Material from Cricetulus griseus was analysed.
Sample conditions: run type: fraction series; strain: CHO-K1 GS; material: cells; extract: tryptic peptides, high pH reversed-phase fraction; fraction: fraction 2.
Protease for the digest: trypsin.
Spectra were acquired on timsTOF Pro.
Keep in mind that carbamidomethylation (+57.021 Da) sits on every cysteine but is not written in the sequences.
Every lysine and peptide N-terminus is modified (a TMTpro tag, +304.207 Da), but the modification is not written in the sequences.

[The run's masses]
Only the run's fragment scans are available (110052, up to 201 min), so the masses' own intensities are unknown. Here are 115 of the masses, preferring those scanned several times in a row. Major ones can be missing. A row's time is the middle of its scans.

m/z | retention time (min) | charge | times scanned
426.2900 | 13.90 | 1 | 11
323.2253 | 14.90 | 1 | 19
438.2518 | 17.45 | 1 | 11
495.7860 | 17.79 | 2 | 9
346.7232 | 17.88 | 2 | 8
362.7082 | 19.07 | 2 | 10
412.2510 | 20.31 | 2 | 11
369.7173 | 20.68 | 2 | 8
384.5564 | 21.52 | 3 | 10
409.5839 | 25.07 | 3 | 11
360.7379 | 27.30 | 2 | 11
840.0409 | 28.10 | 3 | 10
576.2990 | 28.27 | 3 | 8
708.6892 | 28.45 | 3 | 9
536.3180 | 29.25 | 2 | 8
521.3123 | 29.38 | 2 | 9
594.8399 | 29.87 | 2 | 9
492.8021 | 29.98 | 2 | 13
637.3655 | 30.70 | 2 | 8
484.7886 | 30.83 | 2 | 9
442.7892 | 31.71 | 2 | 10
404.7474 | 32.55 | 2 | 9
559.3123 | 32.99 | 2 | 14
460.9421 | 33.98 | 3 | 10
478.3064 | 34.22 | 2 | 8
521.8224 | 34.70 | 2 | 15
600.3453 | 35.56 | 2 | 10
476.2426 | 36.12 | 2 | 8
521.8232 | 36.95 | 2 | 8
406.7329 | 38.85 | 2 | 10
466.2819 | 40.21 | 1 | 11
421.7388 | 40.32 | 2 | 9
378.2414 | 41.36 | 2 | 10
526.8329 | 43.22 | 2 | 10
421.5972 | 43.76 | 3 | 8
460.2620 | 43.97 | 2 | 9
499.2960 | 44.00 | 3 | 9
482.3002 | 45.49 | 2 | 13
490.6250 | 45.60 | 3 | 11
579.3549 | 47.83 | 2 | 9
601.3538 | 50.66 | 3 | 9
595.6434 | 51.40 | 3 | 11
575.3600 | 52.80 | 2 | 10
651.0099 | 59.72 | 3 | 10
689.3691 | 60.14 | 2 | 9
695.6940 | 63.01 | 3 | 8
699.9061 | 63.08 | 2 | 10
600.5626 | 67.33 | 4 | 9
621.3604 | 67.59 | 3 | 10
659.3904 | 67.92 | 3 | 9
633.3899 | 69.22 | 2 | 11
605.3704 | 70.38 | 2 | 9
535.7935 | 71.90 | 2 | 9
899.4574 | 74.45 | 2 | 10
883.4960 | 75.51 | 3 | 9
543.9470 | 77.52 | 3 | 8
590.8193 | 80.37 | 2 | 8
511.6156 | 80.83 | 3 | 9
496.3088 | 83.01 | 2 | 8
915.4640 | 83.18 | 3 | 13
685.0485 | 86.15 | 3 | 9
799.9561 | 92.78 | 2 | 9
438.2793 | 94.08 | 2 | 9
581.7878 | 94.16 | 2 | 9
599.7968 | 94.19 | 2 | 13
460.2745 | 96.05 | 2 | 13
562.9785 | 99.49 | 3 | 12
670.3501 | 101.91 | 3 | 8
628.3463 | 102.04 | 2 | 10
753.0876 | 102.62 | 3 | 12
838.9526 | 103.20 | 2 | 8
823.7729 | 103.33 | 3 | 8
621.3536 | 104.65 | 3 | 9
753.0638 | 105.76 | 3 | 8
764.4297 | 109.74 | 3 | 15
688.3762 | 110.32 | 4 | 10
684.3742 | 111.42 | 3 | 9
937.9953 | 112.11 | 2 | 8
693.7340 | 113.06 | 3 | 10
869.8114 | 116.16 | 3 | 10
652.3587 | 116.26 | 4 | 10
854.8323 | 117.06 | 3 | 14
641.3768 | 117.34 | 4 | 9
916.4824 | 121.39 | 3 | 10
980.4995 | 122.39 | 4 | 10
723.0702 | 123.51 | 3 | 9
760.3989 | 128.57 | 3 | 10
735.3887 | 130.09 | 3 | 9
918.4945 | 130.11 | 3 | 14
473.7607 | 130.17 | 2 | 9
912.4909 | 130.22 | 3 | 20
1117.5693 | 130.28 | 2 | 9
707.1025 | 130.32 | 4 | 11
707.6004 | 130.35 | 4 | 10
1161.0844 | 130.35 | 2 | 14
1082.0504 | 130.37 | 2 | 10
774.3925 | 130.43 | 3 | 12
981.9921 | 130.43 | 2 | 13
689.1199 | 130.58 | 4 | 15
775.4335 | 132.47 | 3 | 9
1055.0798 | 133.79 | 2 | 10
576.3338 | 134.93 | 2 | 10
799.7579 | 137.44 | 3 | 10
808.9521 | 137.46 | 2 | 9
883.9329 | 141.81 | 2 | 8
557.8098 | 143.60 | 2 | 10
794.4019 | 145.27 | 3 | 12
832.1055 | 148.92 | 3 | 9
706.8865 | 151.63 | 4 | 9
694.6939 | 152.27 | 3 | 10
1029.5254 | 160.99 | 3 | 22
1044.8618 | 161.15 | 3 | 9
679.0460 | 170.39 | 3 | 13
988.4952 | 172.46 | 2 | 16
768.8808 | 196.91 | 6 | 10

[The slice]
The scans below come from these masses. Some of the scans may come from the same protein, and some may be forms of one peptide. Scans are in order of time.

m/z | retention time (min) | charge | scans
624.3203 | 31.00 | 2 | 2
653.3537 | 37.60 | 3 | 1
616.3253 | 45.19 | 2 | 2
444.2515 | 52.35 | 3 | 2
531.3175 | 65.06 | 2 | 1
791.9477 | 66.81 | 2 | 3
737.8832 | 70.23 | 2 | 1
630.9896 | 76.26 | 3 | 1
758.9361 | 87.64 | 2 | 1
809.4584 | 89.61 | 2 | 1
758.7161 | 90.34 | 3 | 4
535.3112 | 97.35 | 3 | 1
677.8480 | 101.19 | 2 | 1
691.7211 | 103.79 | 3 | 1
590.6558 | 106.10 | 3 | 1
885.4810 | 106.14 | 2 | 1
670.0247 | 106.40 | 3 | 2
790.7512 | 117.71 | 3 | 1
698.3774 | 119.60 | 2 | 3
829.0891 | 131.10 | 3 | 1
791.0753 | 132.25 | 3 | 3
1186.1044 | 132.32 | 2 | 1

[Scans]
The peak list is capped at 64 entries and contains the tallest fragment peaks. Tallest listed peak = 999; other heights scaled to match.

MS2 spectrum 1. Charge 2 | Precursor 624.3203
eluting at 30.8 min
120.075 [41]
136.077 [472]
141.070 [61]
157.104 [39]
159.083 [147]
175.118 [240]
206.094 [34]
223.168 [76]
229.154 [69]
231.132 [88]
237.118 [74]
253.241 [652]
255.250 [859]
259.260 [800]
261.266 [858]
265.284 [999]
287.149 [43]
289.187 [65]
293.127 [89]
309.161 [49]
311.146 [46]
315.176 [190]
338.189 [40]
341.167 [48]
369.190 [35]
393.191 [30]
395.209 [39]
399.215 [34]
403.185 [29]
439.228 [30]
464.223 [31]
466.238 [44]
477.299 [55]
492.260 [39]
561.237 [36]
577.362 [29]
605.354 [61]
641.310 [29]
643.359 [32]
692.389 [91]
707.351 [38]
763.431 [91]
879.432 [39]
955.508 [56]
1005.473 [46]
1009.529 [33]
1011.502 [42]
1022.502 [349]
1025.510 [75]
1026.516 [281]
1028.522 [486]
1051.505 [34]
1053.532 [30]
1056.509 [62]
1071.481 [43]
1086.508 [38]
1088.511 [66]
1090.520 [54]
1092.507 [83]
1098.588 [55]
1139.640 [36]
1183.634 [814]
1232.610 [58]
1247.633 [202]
Best hit: TAQSAM[Oxidation]YR, 90%
Fragment ions: 136.077 = Imm-Y; 175.118 = y(1); 1247.633 = parent; 763.431 = b(5); 692.389 = b(4); 1056.509 = b(7)-NH3; 605.354 = b(3); 477.299 = b(2); 338.189 = y(2); 492.260 = y(4)-CH4SO; 707.351 = y(6)-CH4SO; 1009.529 = b(7)-CH4SO; 577.362 = a(3)

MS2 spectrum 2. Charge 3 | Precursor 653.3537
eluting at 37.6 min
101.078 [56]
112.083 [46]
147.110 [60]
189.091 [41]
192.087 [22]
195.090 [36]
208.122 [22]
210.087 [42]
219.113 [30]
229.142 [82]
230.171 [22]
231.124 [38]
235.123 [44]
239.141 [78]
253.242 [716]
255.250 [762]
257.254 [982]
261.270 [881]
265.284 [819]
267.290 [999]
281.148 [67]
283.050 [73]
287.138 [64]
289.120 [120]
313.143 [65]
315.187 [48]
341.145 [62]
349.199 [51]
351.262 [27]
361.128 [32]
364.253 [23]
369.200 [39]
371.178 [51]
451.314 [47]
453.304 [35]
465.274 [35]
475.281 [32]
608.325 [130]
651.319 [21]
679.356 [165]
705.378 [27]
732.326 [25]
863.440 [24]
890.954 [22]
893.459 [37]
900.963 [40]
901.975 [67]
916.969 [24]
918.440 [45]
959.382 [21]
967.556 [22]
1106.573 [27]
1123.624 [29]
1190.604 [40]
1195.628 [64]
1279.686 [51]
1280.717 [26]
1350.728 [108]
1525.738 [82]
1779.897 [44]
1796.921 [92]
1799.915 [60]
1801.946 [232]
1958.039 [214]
Best hit: STDAPSQSTGDRK, 90%
Fragment ions: 1958.039 = parent; 679.356 = b(4); 608.325 = b(3); 1350.728 = y(10); 1279.686 = y(9); 451.314 = y(1); 475.281 = b(2)-H2O; 863.440 = b(6); 364.253 = a(1); 967.556 = y(6)

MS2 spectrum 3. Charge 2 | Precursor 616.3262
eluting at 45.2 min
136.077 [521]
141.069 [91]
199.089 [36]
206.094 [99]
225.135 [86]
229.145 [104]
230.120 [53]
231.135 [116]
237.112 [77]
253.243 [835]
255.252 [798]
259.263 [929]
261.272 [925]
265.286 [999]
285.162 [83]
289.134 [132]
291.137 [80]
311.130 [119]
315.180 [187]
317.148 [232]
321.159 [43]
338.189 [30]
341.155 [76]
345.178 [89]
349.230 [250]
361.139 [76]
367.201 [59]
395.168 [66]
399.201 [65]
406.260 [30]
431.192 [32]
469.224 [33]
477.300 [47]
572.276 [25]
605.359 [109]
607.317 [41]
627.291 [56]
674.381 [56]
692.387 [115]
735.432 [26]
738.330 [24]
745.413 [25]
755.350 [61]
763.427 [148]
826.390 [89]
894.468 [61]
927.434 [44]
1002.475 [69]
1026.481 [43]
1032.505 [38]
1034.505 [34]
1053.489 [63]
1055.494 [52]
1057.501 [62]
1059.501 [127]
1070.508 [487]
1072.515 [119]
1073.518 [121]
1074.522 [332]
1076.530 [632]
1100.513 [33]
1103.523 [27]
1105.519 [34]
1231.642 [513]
Relative to scan 1, the neutral mass is about 15.99 Da lighter. Recurring here: that scan's b(2), b(3), b(4) and b(5).
Best hit: TAQSAMYR, 90%
Fragment ions: 136.077 = Imm-Y; 1231.642 = parent; 763.427 = b(5); 692.387 = b(4); 605.359 = b(3); 826.390 = y(7); 894.468 = b(6); 755.350 = y(6); 627.291 = y(5); 674.381 = b(4)-H2O; 477.300 = b(2); 321.159 = y(2)-NH3; 607.317 = parent-H2O²⁺; 469.224 = y(3); 406.260 = b(1); 735.432 = a(5); 745.413 = b(5)-H2O; 738.330 = y(6)-NH3

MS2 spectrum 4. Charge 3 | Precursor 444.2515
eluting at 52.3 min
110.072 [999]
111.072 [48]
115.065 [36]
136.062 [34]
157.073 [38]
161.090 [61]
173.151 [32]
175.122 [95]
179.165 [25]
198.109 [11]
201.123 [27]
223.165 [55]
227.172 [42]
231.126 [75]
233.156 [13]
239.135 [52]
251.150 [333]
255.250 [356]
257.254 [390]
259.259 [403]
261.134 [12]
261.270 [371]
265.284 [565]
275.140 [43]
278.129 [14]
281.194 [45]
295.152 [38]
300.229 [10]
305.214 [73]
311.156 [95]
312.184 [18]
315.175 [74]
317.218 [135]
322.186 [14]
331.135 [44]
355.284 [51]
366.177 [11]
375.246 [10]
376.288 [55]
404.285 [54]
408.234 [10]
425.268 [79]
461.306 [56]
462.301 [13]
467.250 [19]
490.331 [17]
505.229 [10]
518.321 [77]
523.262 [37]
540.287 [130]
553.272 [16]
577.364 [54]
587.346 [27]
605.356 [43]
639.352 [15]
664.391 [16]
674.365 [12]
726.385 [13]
Best hit: VGGSSVDLHR, 99%
Fragment ions: 110.072 = Imm-H; 540.287 = y(4); 175.122 = y(1); 425.268 = y(3); 518.321 = b(3); 305.214 = intact tag; 461.306 = b(2); 376.288 = a(1); 404.285 = b(1); 577.364 = a(4); 605.356 = b(4); 295.152 = y(2)-NH3; 523.262 = y(4)-NH3; 587.346 = b(4)-H2O; 312.184 = y(2); 490.331 = a(3); 639.352 = y(5); 726.385 = y(6); 366.177 = internal-DLH; 408.234 = y(3)-NH3

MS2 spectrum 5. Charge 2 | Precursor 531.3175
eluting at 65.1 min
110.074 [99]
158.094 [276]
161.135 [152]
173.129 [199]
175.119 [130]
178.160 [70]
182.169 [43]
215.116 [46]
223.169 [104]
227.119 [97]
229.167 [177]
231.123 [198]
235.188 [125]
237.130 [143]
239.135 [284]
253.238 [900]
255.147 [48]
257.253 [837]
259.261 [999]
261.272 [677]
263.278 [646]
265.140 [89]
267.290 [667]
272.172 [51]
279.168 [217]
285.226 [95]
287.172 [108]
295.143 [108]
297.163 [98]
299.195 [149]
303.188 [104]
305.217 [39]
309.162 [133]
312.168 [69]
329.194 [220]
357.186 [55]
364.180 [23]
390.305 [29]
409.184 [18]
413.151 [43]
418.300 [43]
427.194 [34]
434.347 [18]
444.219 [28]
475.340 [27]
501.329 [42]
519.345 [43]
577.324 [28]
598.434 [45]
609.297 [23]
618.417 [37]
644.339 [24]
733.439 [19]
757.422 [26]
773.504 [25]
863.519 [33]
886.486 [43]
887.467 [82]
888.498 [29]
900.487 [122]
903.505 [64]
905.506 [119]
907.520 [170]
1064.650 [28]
Best hit: ITVDGPR, 80%; or LTVDGPR, 10%
The I/L forms fit the peaks equally well.
Fragment ions (best match): 158.094 = y(1)-NH3; 329.194 = y(3); 175.119 = y(1); 312.168 = y(3)-NH3; 272.172 = y(2); 255.147 = y(2)-NH3; 418.300 = b(1); 519.345 = b(2); 501.329 = b(2)-H2O; 305.217 = intact tag; 618.417 = b(3); 427.194 = y(4)-NH3; 390.305 = a(1); 444.219 = y(4); 644.339 = y(6); 733.439 = b(4)

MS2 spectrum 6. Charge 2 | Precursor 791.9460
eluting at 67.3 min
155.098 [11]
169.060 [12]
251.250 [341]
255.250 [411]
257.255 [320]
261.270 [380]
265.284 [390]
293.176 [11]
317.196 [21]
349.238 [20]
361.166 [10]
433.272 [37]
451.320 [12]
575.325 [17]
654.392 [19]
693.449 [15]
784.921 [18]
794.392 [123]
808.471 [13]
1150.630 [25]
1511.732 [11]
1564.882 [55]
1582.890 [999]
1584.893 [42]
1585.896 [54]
Best hit: QPTGSDELK, 90%
Fragment ions: 1582.890 = parent; 433.272 = b(1); 1150.630 = y(8); 693.449 = y(3); 808.471 = y(4); 451.320 = y(1)

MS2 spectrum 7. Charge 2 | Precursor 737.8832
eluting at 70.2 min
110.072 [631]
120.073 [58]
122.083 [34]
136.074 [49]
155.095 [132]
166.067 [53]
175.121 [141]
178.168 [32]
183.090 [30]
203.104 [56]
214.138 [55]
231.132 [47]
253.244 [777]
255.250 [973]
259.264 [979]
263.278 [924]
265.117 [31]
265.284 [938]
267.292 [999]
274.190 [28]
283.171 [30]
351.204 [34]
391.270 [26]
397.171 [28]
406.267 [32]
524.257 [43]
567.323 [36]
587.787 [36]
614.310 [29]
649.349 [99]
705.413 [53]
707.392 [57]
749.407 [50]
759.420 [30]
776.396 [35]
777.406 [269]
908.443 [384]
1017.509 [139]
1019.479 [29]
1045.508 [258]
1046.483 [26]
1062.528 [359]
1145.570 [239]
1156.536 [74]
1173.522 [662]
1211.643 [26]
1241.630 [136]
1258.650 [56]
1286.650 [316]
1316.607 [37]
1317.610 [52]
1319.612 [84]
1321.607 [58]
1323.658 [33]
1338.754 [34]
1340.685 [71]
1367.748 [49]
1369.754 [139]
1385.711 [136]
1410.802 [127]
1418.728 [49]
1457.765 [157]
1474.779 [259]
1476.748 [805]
Best hit: TNEQMHQLVA, 99%
Fragment ions: 110.072 = Imm-H; 908.443 = b(5); 1286.650 = b(8); 777.406 = b(4); 1045.508 = b(6); 1017.509 = a(6); 1385.711 = b(9); 649.349 = b(3); 1156.536 = b(7)-NH3; 1258.650 = a(8); 749.407 = a(4); 567.323 = y(5); 406.267 = b(1)

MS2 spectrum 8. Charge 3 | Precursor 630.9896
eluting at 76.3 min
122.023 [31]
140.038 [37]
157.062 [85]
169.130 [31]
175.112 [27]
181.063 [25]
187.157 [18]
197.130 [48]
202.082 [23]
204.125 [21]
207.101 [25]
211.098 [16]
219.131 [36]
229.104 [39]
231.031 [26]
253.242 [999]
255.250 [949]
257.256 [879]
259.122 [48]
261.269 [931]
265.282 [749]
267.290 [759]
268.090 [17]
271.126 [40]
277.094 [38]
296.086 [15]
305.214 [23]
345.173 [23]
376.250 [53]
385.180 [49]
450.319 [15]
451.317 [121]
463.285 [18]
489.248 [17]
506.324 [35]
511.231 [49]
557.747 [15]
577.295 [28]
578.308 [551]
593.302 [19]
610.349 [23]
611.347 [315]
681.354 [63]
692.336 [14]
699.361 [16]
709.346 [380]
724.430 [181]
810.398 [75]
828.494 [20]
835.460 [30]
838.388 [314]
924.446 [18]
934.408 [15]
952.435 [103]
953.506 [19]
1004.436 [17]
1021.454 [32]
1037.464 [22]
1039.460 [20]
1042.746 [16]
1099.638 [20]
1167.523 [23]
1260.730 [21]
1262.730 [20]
Best hit: TPSSWNESSCK, 60%
Fragment ions: 611.347 = y(2); 451.317 = y(1); 681.354 = y(3)-NH3; 305.214 = intact tag

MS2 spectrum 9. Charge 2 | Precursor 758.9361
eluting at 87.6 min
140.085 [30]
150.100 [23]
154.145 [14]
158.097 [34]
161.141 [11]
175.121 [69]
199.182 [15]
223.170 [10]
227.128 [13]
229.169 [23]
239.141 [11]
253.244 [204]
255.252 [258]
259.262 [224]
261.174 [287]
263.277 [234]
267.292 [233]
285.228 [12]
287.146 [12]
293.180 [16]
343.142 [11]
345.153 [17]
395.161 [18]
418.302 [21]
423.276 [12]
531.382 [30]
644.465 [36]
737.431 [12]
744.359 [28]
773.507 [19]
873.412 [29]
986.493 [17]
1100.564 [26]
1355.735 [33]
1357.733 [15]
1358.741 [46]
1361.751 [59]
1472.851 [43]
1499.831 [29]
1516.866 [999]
Best hit: LIIENQETPR, 90%
Fragment ions: 1516.866 = parent; 175.121 = y(1); 644.465 = b(3); 531.382 = b(2); 873.412 = y(7); 744.359 = y(6); 418.302 = b(1); 773.507 = b(4); 986.493 = y(8)

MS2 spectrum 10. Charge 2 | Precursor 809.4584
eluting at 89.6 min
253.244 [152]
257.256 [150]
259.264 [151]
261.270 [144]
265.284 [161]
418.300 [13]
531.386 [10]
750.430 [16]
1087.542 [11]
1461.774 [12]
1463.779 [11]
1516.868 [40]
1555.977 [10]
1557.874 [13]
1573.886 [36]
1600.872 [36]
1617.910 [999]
Relative to scan 9, the neutral mass is about 101.04 Da heavier. Recurring here: scan 9's b(1) and b(2). Moved by the same mass: that scan's y(8) to 1087.542 (y(9) here).
Best hit: LIIENQETPRT, 60%
Fragment ions: 1617.910 = parent; 418.300 = b(1); 1087.542 = y(9); 531.386 = b(2)

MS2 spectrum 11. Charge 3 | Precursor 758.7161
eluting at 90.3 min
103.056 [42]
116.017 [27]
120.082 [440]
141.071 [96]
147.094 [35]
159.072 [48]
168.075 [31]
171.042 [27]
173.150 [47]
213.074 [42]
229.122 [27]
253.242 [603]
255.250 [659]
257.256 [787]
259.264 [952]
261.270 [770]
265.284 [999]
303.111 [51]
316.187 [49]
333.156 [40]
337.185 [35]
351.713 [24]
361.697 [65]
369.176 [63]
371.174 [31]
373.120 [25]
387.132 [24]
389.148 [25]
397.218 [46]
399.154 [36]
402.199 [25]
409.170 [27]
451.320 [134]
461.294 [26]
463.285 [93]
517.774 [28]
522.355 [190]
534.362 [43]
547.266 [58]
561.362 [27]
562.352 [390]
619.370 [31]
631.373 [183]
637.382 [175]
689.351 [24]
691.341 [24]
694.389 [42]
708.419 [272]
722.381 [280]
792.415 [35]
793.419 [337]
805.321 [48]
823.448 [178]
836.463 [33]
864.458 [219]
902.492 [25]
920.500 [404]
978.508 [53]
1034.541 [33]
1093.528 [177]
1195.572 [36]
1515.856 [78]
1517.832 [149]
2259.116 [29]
Best hit: GTVCAANDFNPDADAK, 99%
Fragment ions: 120.082 = Imm-F; 920.500 = y(6); 562.352 = b(3); 793.419 = b(5); 722.381 = b(4); 708.419 = y(4); 864.458 = b(6); 522.355 = y(2); 823.448 = y(5); 1093.528 = b(8); 637.382 = y(3); 451.320 = y(1); 463.285 = b(2); 978.508 = b(7); 303.111 = internal-CAA; 534.362 = a(3); 694.389 = a(4); 399.154 = internal-PDAD; 836.463 = a(6); 1034.541 = y(7); 619.370 = y(3)-H2O; 517.774 = y(7)²⁺; 902.492 = y(6)-H2O

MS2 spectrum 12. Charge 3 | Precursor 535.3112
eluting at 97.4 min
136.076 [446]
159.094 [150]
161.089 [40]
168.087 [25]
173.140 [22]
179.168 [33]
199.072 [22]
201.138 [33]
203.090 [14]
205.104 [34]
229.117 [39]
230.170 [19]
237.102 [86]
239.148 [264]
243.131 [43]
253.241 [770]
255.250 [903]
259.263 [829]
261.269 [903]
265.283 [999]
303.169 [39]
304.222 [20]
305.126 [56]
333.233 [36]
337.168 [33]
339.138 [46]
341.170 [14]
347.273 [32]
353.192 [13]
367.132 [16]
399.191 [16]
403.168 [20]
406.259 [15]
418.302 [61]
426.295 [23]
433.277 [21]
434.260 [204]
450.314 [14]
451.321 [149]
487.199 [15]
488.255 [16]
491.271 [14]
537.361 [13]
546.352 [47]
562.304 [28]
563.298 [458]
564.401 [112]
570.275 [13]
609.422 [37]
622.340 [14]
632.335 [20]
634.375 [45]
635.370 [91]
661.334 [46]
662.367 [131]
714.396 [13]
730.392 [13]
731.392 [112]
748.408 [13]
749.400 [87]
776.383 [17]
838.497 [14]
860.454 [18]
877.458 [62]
Best hit: EEVSQYLK, 99%
Fragment ions: 563.298 = b(2); 136.076 = Imm-Y; 434.260 = b(1); 451.321 = y(1); 662.367 = b(3); 564.401 = y(2); 731.392 = b(4)-H2O; 749.400 = b(4); 877.458 = b(5); 634.375 = a(3); 406.259 = a(1); 838.497 = y(4)-NH3

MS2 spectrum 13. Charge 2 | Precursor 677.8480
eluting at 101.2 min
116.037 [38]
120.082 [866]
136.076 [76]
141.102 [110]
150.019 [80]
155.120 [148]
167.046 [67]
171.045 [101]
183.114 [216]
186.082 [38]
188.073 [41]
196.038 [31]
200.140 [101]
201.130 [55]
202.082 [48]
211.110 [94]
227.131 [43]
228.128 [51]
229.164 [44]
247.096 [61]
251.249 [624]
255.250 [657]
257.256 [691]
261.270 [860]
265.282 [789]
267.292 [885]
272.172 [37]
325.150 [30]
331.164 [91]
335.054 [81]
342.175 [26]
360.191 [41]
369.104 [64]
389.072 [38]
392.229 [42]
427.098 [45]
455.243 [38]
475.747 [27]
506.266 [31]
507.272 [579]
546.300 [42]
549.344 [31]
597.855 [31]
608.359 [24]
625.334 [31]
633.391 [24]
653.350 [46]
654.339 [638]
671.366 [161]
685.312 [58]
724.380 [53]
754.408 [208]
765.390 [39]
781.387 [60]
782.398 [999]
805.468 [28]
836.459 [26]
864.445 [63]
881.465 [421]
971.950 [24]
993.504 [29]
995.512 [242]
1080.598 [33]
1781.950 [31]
Best hit: SDFQVNLNN, 95%
Fragment ions: 782.398 = b(4); 120.082 = Imm-F; 654.339 = b(3); 507.272 = b(2); 881.465 = b(5); 995.512 = b(6); 754.408 = a(4); 864.445 = b(5)-NH3; 360.191 = y(3); 342.175 = y(3)-H2O

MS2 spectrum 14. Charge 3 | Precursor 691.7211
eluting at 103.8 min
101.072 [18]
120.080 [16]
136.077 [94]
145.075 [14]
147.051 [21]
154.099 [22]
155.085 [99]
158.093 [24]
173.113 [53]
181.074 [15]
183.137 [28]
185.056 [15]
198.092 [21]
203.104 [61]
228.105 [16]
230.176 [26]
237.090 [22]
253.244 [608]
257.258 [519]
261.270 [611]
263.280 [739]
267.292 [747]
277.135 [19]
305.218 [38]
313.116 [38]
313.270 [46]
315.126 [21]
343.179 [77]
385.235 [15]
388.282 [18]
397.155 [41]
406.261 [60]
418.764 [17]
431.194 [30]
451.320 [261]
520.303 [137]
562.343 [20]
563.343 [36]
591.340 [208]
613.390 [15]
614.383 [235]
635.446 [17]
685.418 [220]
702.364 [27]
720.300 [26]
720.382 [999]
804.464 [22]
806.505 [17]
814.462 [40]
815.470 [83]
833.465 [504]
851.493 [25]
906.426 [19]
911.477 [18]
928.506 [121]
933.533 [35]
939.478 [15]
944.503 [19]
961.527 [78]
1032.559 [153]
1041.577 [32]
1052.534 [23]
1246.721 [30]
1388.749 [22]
Best hit: TNAEIQAINEAYK, 99%
Fragment ions: 720.382 = b(4); 833.465 = b(5); 451.320 = y(1); 614.383 = y(2); 685.418 = y(3); 591.340 = b(3); 1032.559 = b(7); 520.303 = b(2); 928.506 = y(5); 136.077 = Imm-Y; 961.527 = b(6); 406.261 = b(1); 814.462 = y(4); 563.343 = a(3); 933.533 = a(6); 1041.577 = y(6); 702.364 = b(4)-H2O; 944.503 = b(6)-NH3; 911.477 = y(5)-NH3; 101.072 = Imm-Q

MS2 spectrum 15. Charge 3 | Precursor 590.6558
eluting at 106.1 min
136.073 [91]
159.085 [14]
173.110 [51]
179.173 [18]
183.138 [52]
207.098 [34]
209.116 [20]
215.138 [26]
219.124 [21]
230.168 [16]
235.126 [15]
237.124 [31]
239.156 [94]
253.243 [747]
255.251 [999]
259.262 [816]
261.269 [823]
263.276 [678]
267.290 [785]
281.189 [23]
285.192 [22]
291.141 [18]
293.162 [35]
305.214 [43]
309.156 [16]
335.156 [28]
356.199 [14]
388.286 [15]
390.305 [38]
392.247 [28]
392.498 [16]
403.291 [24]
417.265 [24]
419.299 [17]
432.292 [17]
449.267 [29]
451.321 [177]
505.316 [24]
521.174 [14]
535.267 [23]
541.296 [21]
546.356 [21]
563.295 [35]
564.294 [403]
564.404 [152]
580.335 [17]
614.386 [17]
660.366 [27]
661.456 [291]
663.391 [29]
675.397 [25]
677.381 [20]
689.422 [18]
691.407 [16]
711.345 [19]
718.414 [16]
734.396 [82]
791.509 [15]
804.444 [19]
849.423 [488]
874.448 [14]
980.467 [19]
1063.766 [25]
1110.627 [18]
Best hit: SGDLGDMEPLK, 99%
Fragment ions: 849.423 = b(6); 564.294 = b(3); 661.456 = y(3); 451.321 = y(1); 564.404 = y(2); 734.396 = b(5); 305.214 = intact tag; 449.267 = b(2); 392.247 = b(1); 677.381 = b(4); 980.467 = b(7)

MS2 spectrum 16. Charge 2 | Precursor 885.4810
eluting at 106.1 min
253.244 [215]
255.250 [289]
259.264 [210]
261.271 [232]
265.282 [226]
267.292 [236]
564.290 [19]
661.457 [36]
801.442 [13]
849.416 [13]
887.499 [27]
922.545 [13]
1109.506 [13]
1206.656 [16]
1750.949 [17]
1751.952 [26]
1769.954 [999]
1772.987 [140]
Same neutral mass as scan 15, at another charge and at about the same time. Recurring here: scan 15's b(3), b(6) and y(3).
Best hit: SGDLGDMEPLK, 90%
Fragment ions: 1769.954 = parent; 661.457 = y(3); 564.290 = b(3); 1206.656 = y(8); 1109.506 = b(8); 849.416 = b(6)

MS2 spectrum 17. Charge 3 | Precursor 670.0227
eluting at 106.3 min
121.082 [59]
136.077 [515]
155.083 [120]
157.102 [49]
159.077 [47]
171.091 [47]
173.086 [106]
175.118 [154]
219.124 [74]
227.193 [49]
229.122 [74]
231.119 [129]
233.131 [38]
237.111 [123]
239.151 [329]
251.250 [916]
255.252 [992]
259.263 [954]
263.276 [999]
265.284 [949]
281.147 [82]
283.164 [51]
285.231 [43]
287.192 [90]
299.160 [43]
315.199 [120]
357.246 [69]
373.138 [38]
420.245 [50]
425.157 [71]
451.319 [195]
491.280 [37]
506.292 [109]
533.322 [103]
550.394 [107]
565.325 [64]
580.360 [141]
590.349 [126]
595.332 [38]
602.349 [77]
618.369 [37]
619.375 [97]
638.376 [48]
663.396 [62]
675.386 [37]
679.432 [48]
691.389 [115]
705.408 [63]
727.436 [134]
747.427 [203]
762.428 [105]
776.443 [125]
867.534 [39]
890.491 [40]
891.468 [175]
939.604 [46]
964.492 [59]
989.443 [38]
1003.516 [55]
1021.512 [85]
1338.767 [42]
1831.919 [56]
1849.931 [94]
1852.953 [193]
Best hit: DLGTADSGPYFEK, 99%
Fragment ions: 136.077 = Imm-Y; 451.319 = y(1); 580.360 = y(2); 727.436 = y(3); 590.349 = b(3); 691.389 = b(4); 762.428 = b(5); 533.322 = b(2); 1021.512 = b(8); 663.396 = a(4); 964.492 = b(7); 1003.516 = b(8)-H2O; 420.245 = b(1); 890.491 = y(4)

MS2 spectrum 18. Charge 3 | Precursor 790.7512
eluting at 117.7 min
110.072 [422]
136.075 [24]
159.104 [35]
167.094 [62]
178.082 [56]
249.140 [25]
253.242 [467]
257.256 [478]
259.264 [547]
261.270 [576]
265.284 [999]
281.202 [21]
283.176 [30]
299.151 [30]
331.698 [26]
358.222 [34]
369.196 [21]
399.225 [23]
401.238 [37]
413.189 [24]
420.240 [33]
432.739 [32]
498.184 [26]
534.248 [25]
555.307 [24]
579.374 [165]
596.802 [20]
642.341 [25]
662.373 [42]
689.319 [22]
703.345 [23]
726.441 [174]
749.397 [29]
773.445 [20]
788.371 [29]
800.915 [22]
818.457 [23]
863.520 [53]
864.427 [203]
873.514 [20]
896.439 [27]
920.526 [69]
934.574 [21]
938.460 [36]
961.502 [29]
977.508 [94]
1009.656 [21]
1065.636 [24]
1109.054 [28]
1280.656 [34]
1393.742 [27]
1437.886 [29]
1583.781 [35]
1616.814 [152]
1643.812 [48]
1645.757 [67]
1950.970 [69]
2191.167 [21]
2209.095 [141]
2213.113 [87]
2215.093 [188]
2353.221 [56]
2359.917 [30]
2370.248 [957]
Best hit: DLESDIIGDTSGHFQK, 99%
Fragment ions: 2370.248 = parent; 110.072 = Imm-H; 864.427 = b(5); 726.441 = y(3); 579.374 = y(2); 977.508 = b(6); 920.526 = y(5); 662.373 = b(3); 1280.656 = y(9); 420.240 = b(1); 749.397 = b(4); 1393.742 = y(10); 896.439 = b(14)²⁺

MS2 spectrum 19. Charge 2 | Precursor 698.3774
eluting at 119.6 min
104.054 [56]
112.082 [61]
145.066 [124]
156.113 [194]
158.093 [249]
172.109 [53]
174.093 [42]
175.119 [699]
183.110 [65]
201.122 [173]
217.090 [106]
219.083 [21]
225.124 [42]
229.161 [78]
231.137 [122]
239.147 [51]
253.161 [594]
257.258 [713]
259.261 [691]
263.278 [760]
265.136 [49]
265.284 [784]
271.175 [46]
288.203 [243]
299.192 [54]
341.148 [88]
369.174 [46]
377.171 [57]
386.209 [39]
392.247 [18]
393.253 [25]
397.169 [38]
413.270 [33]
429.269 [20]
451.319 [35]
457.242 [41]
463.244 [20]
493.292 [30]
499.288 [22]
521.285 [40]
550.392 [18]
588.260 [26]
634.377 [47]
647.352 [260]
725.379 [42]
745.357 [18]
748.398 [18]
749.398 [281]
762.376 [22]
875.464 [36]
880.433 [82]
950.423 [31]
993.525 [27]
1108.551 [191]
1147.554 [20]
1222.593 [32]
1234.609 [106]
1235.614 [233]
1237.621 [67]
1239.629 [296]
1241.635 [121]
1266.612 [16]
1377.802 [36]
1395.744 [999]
Best hit: SELDMLDIR, 99%
Fragment ions: 1395.744 = parent; 175.119 = y(1); 749.398 = b(4); 647.352 = y(5); 158.093 = y(1)-NH3; 288.203 = y(2); 1108.551 = b(7); 880.433 = b(5); 104.054 = Imm-M; 634.377 = b(3); 271.175 = y(2)-NH3; 521.285 = b(2); 386.209 = y(3)-NH3; 875.464 = y(7); 493.292 = a(2); 993.525 = b(6); 762.376 = y(6); 499.288 = y(4)-NH3; 392.247 = b(1); 745.357 = y(6)-NH3

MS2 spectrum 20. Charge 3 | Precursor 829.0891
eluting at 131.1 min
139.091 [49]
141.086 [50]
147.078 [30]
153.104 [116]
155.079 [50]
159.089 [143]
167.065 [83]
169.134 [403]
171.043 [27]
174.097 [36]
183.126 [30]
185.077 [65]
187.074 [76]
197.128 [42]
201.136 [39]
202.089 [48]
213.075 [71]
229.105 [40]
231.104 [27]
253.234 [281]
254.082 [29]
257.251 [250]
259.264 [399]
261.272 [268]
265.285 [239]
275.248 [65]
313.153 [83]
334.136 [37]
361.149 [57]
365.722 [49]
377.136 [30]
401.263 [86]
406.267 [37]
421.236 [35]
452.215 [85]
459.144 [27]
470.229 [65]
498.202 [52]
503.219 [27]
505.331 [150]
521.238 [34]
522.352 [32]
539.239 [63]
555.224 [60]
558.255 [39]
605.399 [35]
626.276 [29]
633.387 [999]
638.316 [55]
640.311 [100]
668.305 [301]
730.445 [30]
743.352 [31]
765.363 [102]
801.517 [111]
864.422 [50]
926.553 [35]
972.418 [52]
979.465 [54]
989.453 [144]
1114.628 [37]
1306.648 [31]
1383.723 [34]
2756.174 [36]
Best hit: TVQPVPMGPDGLPVDASSVSNN, 90%
Fragment ions: 633.387 = b(3); 505.331 = b(2); 989.453 = y(10); 555.224 = internal-PMGPDG; 498.202 = internal-PMGPD; 972.418 = y(10)-NH3; 1114.628 = b(8); 406.267 = b(1); 334.136 = y(3); 926.553 = b(6); 605.399 = a(3); 1383.723 = b(11); 730.445 = b(4); 503.219 = y(5)-NH3

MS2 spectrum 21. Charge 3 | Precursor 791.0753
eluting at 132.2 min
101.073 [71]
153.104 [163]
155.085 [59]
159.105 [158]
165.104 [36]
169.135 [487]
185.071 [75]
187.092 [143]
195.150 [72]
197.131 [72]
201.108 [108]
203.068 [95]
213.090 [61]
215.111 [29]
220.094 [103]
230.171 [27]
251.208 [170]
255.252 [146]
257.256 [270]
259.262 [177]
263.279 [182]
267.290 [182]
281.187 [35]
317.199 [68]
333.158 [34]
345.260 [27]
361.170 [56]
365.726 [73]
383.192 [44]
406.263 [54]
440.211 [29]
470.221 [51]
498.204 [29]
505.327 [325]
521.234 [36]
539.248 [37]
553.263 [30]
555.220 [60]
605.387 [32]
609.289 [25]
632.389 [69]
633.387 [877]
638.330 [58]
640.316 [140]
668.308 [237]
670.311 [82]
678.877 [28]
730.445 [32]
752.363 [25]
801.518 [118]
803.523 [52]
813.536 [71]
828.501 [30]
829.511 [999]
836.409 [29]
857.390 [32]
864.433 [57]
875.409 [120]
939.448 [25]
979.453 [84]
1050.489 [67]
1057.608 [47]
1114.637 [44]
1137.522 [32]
Compared with scan 20, this peptide measures about 114.04 Da lighter. Shared peaks include that scan's b(1), b(2), b(3), b(4) and b(8). Moved by the same mass: that scan's y(3) to 220.094 (y(2) here), y(10) to 875.409 (y(9) here).
Best hit: TVQPVPMGPDGLPVDASSVSN, 90%
Fragment ions: 829.511 = b(5); 633.387 = b(3); 505.327 = b(2); 875.409 = y(9); 801.518 = a(5); 220.094 = y(2); 203.068 = y(2)-NH3; 361.170 = internal-SSVS; 406.263 = b(1); 1057.608 = b(7); 1114.637 = b(8); 383.192 = internal-PDGL; 857.390 = y(9)-H2O; 605.387 = a(3); 730.445 = b(4); 498.204 = internal-PMGPD

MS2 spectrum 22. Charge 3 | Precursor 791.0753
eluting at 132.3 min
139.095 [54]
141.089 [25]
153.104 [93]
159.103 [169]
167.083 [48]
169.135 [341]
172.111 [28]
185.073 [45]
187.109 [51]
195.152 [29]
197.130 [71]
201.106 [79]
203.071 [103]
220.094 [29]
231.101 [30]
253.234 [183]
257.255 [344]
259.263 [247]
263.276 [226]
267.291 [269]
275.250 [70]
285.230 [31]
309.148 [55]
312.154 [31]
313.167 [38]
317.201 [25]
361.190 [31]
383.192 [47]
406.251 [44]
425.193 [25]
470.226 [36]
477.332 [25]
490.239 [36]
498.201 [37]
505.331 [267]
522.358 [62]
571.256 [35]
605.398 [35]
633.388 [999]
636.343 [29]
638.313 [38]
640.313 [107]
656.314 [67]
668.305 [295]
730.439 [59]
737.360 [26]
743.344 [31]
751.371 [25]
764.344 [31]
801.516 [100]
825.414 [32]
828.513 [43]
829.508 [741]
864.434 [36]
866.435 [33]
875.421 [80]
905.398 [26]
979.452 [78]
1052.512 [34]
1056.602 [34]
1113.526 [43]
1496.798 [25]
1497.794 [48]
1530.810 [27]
The same precursor as scan 21 and at about the same time. The peaks in common include scan 21's b(2), b(3), b(4), b(5), y(2) and y(9).
Best hit: TVQPVPMGPDGLPVDASSVSN, 85%
Fragment ions: 633.388 = b(3); 829.508 = b(5); 505.331 = b(2); 801.516 = a(5); 875.421 = y(9); 730.439 = b(4); 383.192 = internal-PDGL; 498.201 = internal-PMGPD; 470.226 = internal-PVDAS; 605.398 = a(3); 312.154 = internal-PVD; 220.094 = y(2); 1496.798 = b(12); 477.332 = a(2)

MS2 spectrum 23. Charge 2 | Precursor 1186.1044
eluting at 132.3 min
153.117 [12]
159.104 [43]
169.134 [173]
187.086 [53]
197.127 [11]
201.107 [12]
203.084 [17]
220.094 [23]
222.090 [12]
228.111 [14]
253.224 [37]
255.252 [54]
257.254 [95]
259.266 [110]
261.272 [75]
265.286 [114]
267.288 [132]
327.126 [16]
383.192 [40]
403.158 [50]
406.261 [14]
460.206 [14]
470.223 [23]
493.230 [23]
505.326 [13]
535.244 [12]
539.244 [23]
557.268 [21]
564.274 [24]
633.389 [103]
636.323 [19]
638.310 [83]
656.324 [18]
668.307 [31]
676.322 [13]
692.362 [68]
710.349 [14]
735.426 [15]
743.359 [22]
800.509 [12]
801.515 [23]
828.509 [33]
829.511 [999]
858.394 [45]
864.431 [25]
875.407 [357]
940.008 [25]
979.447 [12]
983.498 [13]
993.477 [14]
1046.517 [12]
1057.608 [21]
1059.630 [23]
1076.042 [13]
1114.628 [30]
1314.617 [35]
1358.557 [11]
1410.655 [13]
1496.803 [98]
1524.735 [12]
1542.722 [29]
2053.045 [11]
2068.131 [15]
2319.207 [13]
Same neutral mass as scan 21, in a different charge state and at about the same time. The peaks in common include that scan's b(1), b(2), b(3), b(5), b(7), b(8), y(2) and y(9).
Best hit: TVQPVPMGPDGLPVDASSVSN, 99%
Fragment ions: 829.511 = b(5); 875.407 = y(9); 169.134 = internal-PV-CO; 633.389 = b(3); 1496.803 = b(12); 858.394 = y(9)-NH3; 383.192 = internal-PDGL; 1314.617 = y(14); 1114.628 = b(8); 1542.722 = y(16); 493.230 = y(5); 801.515 = a(5); 470.223 = internal-PVDAS; 220.094 = y(2); 1057.608 = b(7); 406.261 = b(1); 505.326 = b(2); 197.127 = internal-PV; 2053.045 = b(18)

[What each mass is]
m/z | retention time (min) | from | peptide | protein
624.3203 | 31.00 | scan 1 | TAQSAM[Oxidation]YR | Anxa6
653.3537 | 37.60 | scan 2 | STDAPSQSTGDRK | Tnrc6b
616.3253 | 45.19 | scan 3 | TAQSAMYR | Anxa6
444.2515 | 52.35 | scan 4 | VGGSSVDLHR | Ctnnd1
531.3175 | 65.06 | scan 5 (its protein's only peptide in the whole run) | ITVDGPR (I or L uncertain) | Runx1 (rests on one peptide)
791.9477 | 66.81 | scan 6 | QPTGSDELK | Tnrc6b
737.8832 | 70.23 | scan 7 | TNEQMHQLVA | Anxa6
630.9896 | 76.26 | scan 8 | TPSSWNESSCK (uncertain) | Tnrc6b, if the peptide is right
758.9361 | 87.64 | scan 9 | LIIENQETPR | Lyrm4
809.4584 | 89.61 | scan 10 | LIIENQETPRT (uncertain) | Lyrm4, if the peptide is right
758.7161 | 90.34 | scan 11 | GTVCAANDFNPDADAK | Anxa6
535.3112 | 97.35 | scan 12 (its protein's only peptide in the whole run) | EEVSQYLK | Ptrhd1 (rests on one peptide)
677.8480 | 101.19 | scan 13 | SDFQVNLNN | Ctnnd1
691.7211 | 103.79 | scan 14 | TNAEIQAINEAYK | Anxa6
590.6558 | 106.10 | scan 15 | SGDLGDMEPLK | Ctnnd1
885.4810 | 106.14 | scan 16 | SGDLGDMEPLK | Ctnnd1
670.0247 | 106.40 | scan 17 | DLGTADSGPYFEK | Tnrc6b
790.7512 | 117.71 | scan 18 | DLESDIIGDTSGHFQK | Anxa6
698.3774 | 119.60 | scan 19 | SELDMLDIR | Anxa6
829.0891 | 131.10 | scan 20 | TVQPVPMGPDGLPVDASSVSNN | Ctnnd1
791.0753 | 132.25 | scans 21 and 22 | TVQPVPMGPDGLPVDASSVSN | Ctnnd1
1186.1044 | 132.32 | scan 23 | TVQPVPMGPDGLPVDASSVSN | Ctnnd1

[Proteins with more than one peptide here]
- Scans 1, 3, 7, 11, 14, 18 and 19: 6 peptides of Annexin (Anxa6, A0A8C2LPV3). These scans cover residues 4-11, 123-132, 141-156, 282-290, 355-370 and 466-478 of its 667 residues.
- Scans 2, 6 and 17: 3 peptides of Trinucleotide repeat-containing gene 6B protein isoform X1 (Tnrc6b, A0A9J7FHZ6). These scans cover residues 395-407, 502-510 and 1107-1119 of its 1819 residues. Scan 8 may belong here too.
- Scans 4, 13, 15, 16, 20, 21, 22 and 23: 5 peptides of Catenin delta-1 isoform X9 (Ctnnd1, A0A9J7JUF5). These scans cover residues 152-173, 265-274, 847-855 and 920-930 of its 998 residues.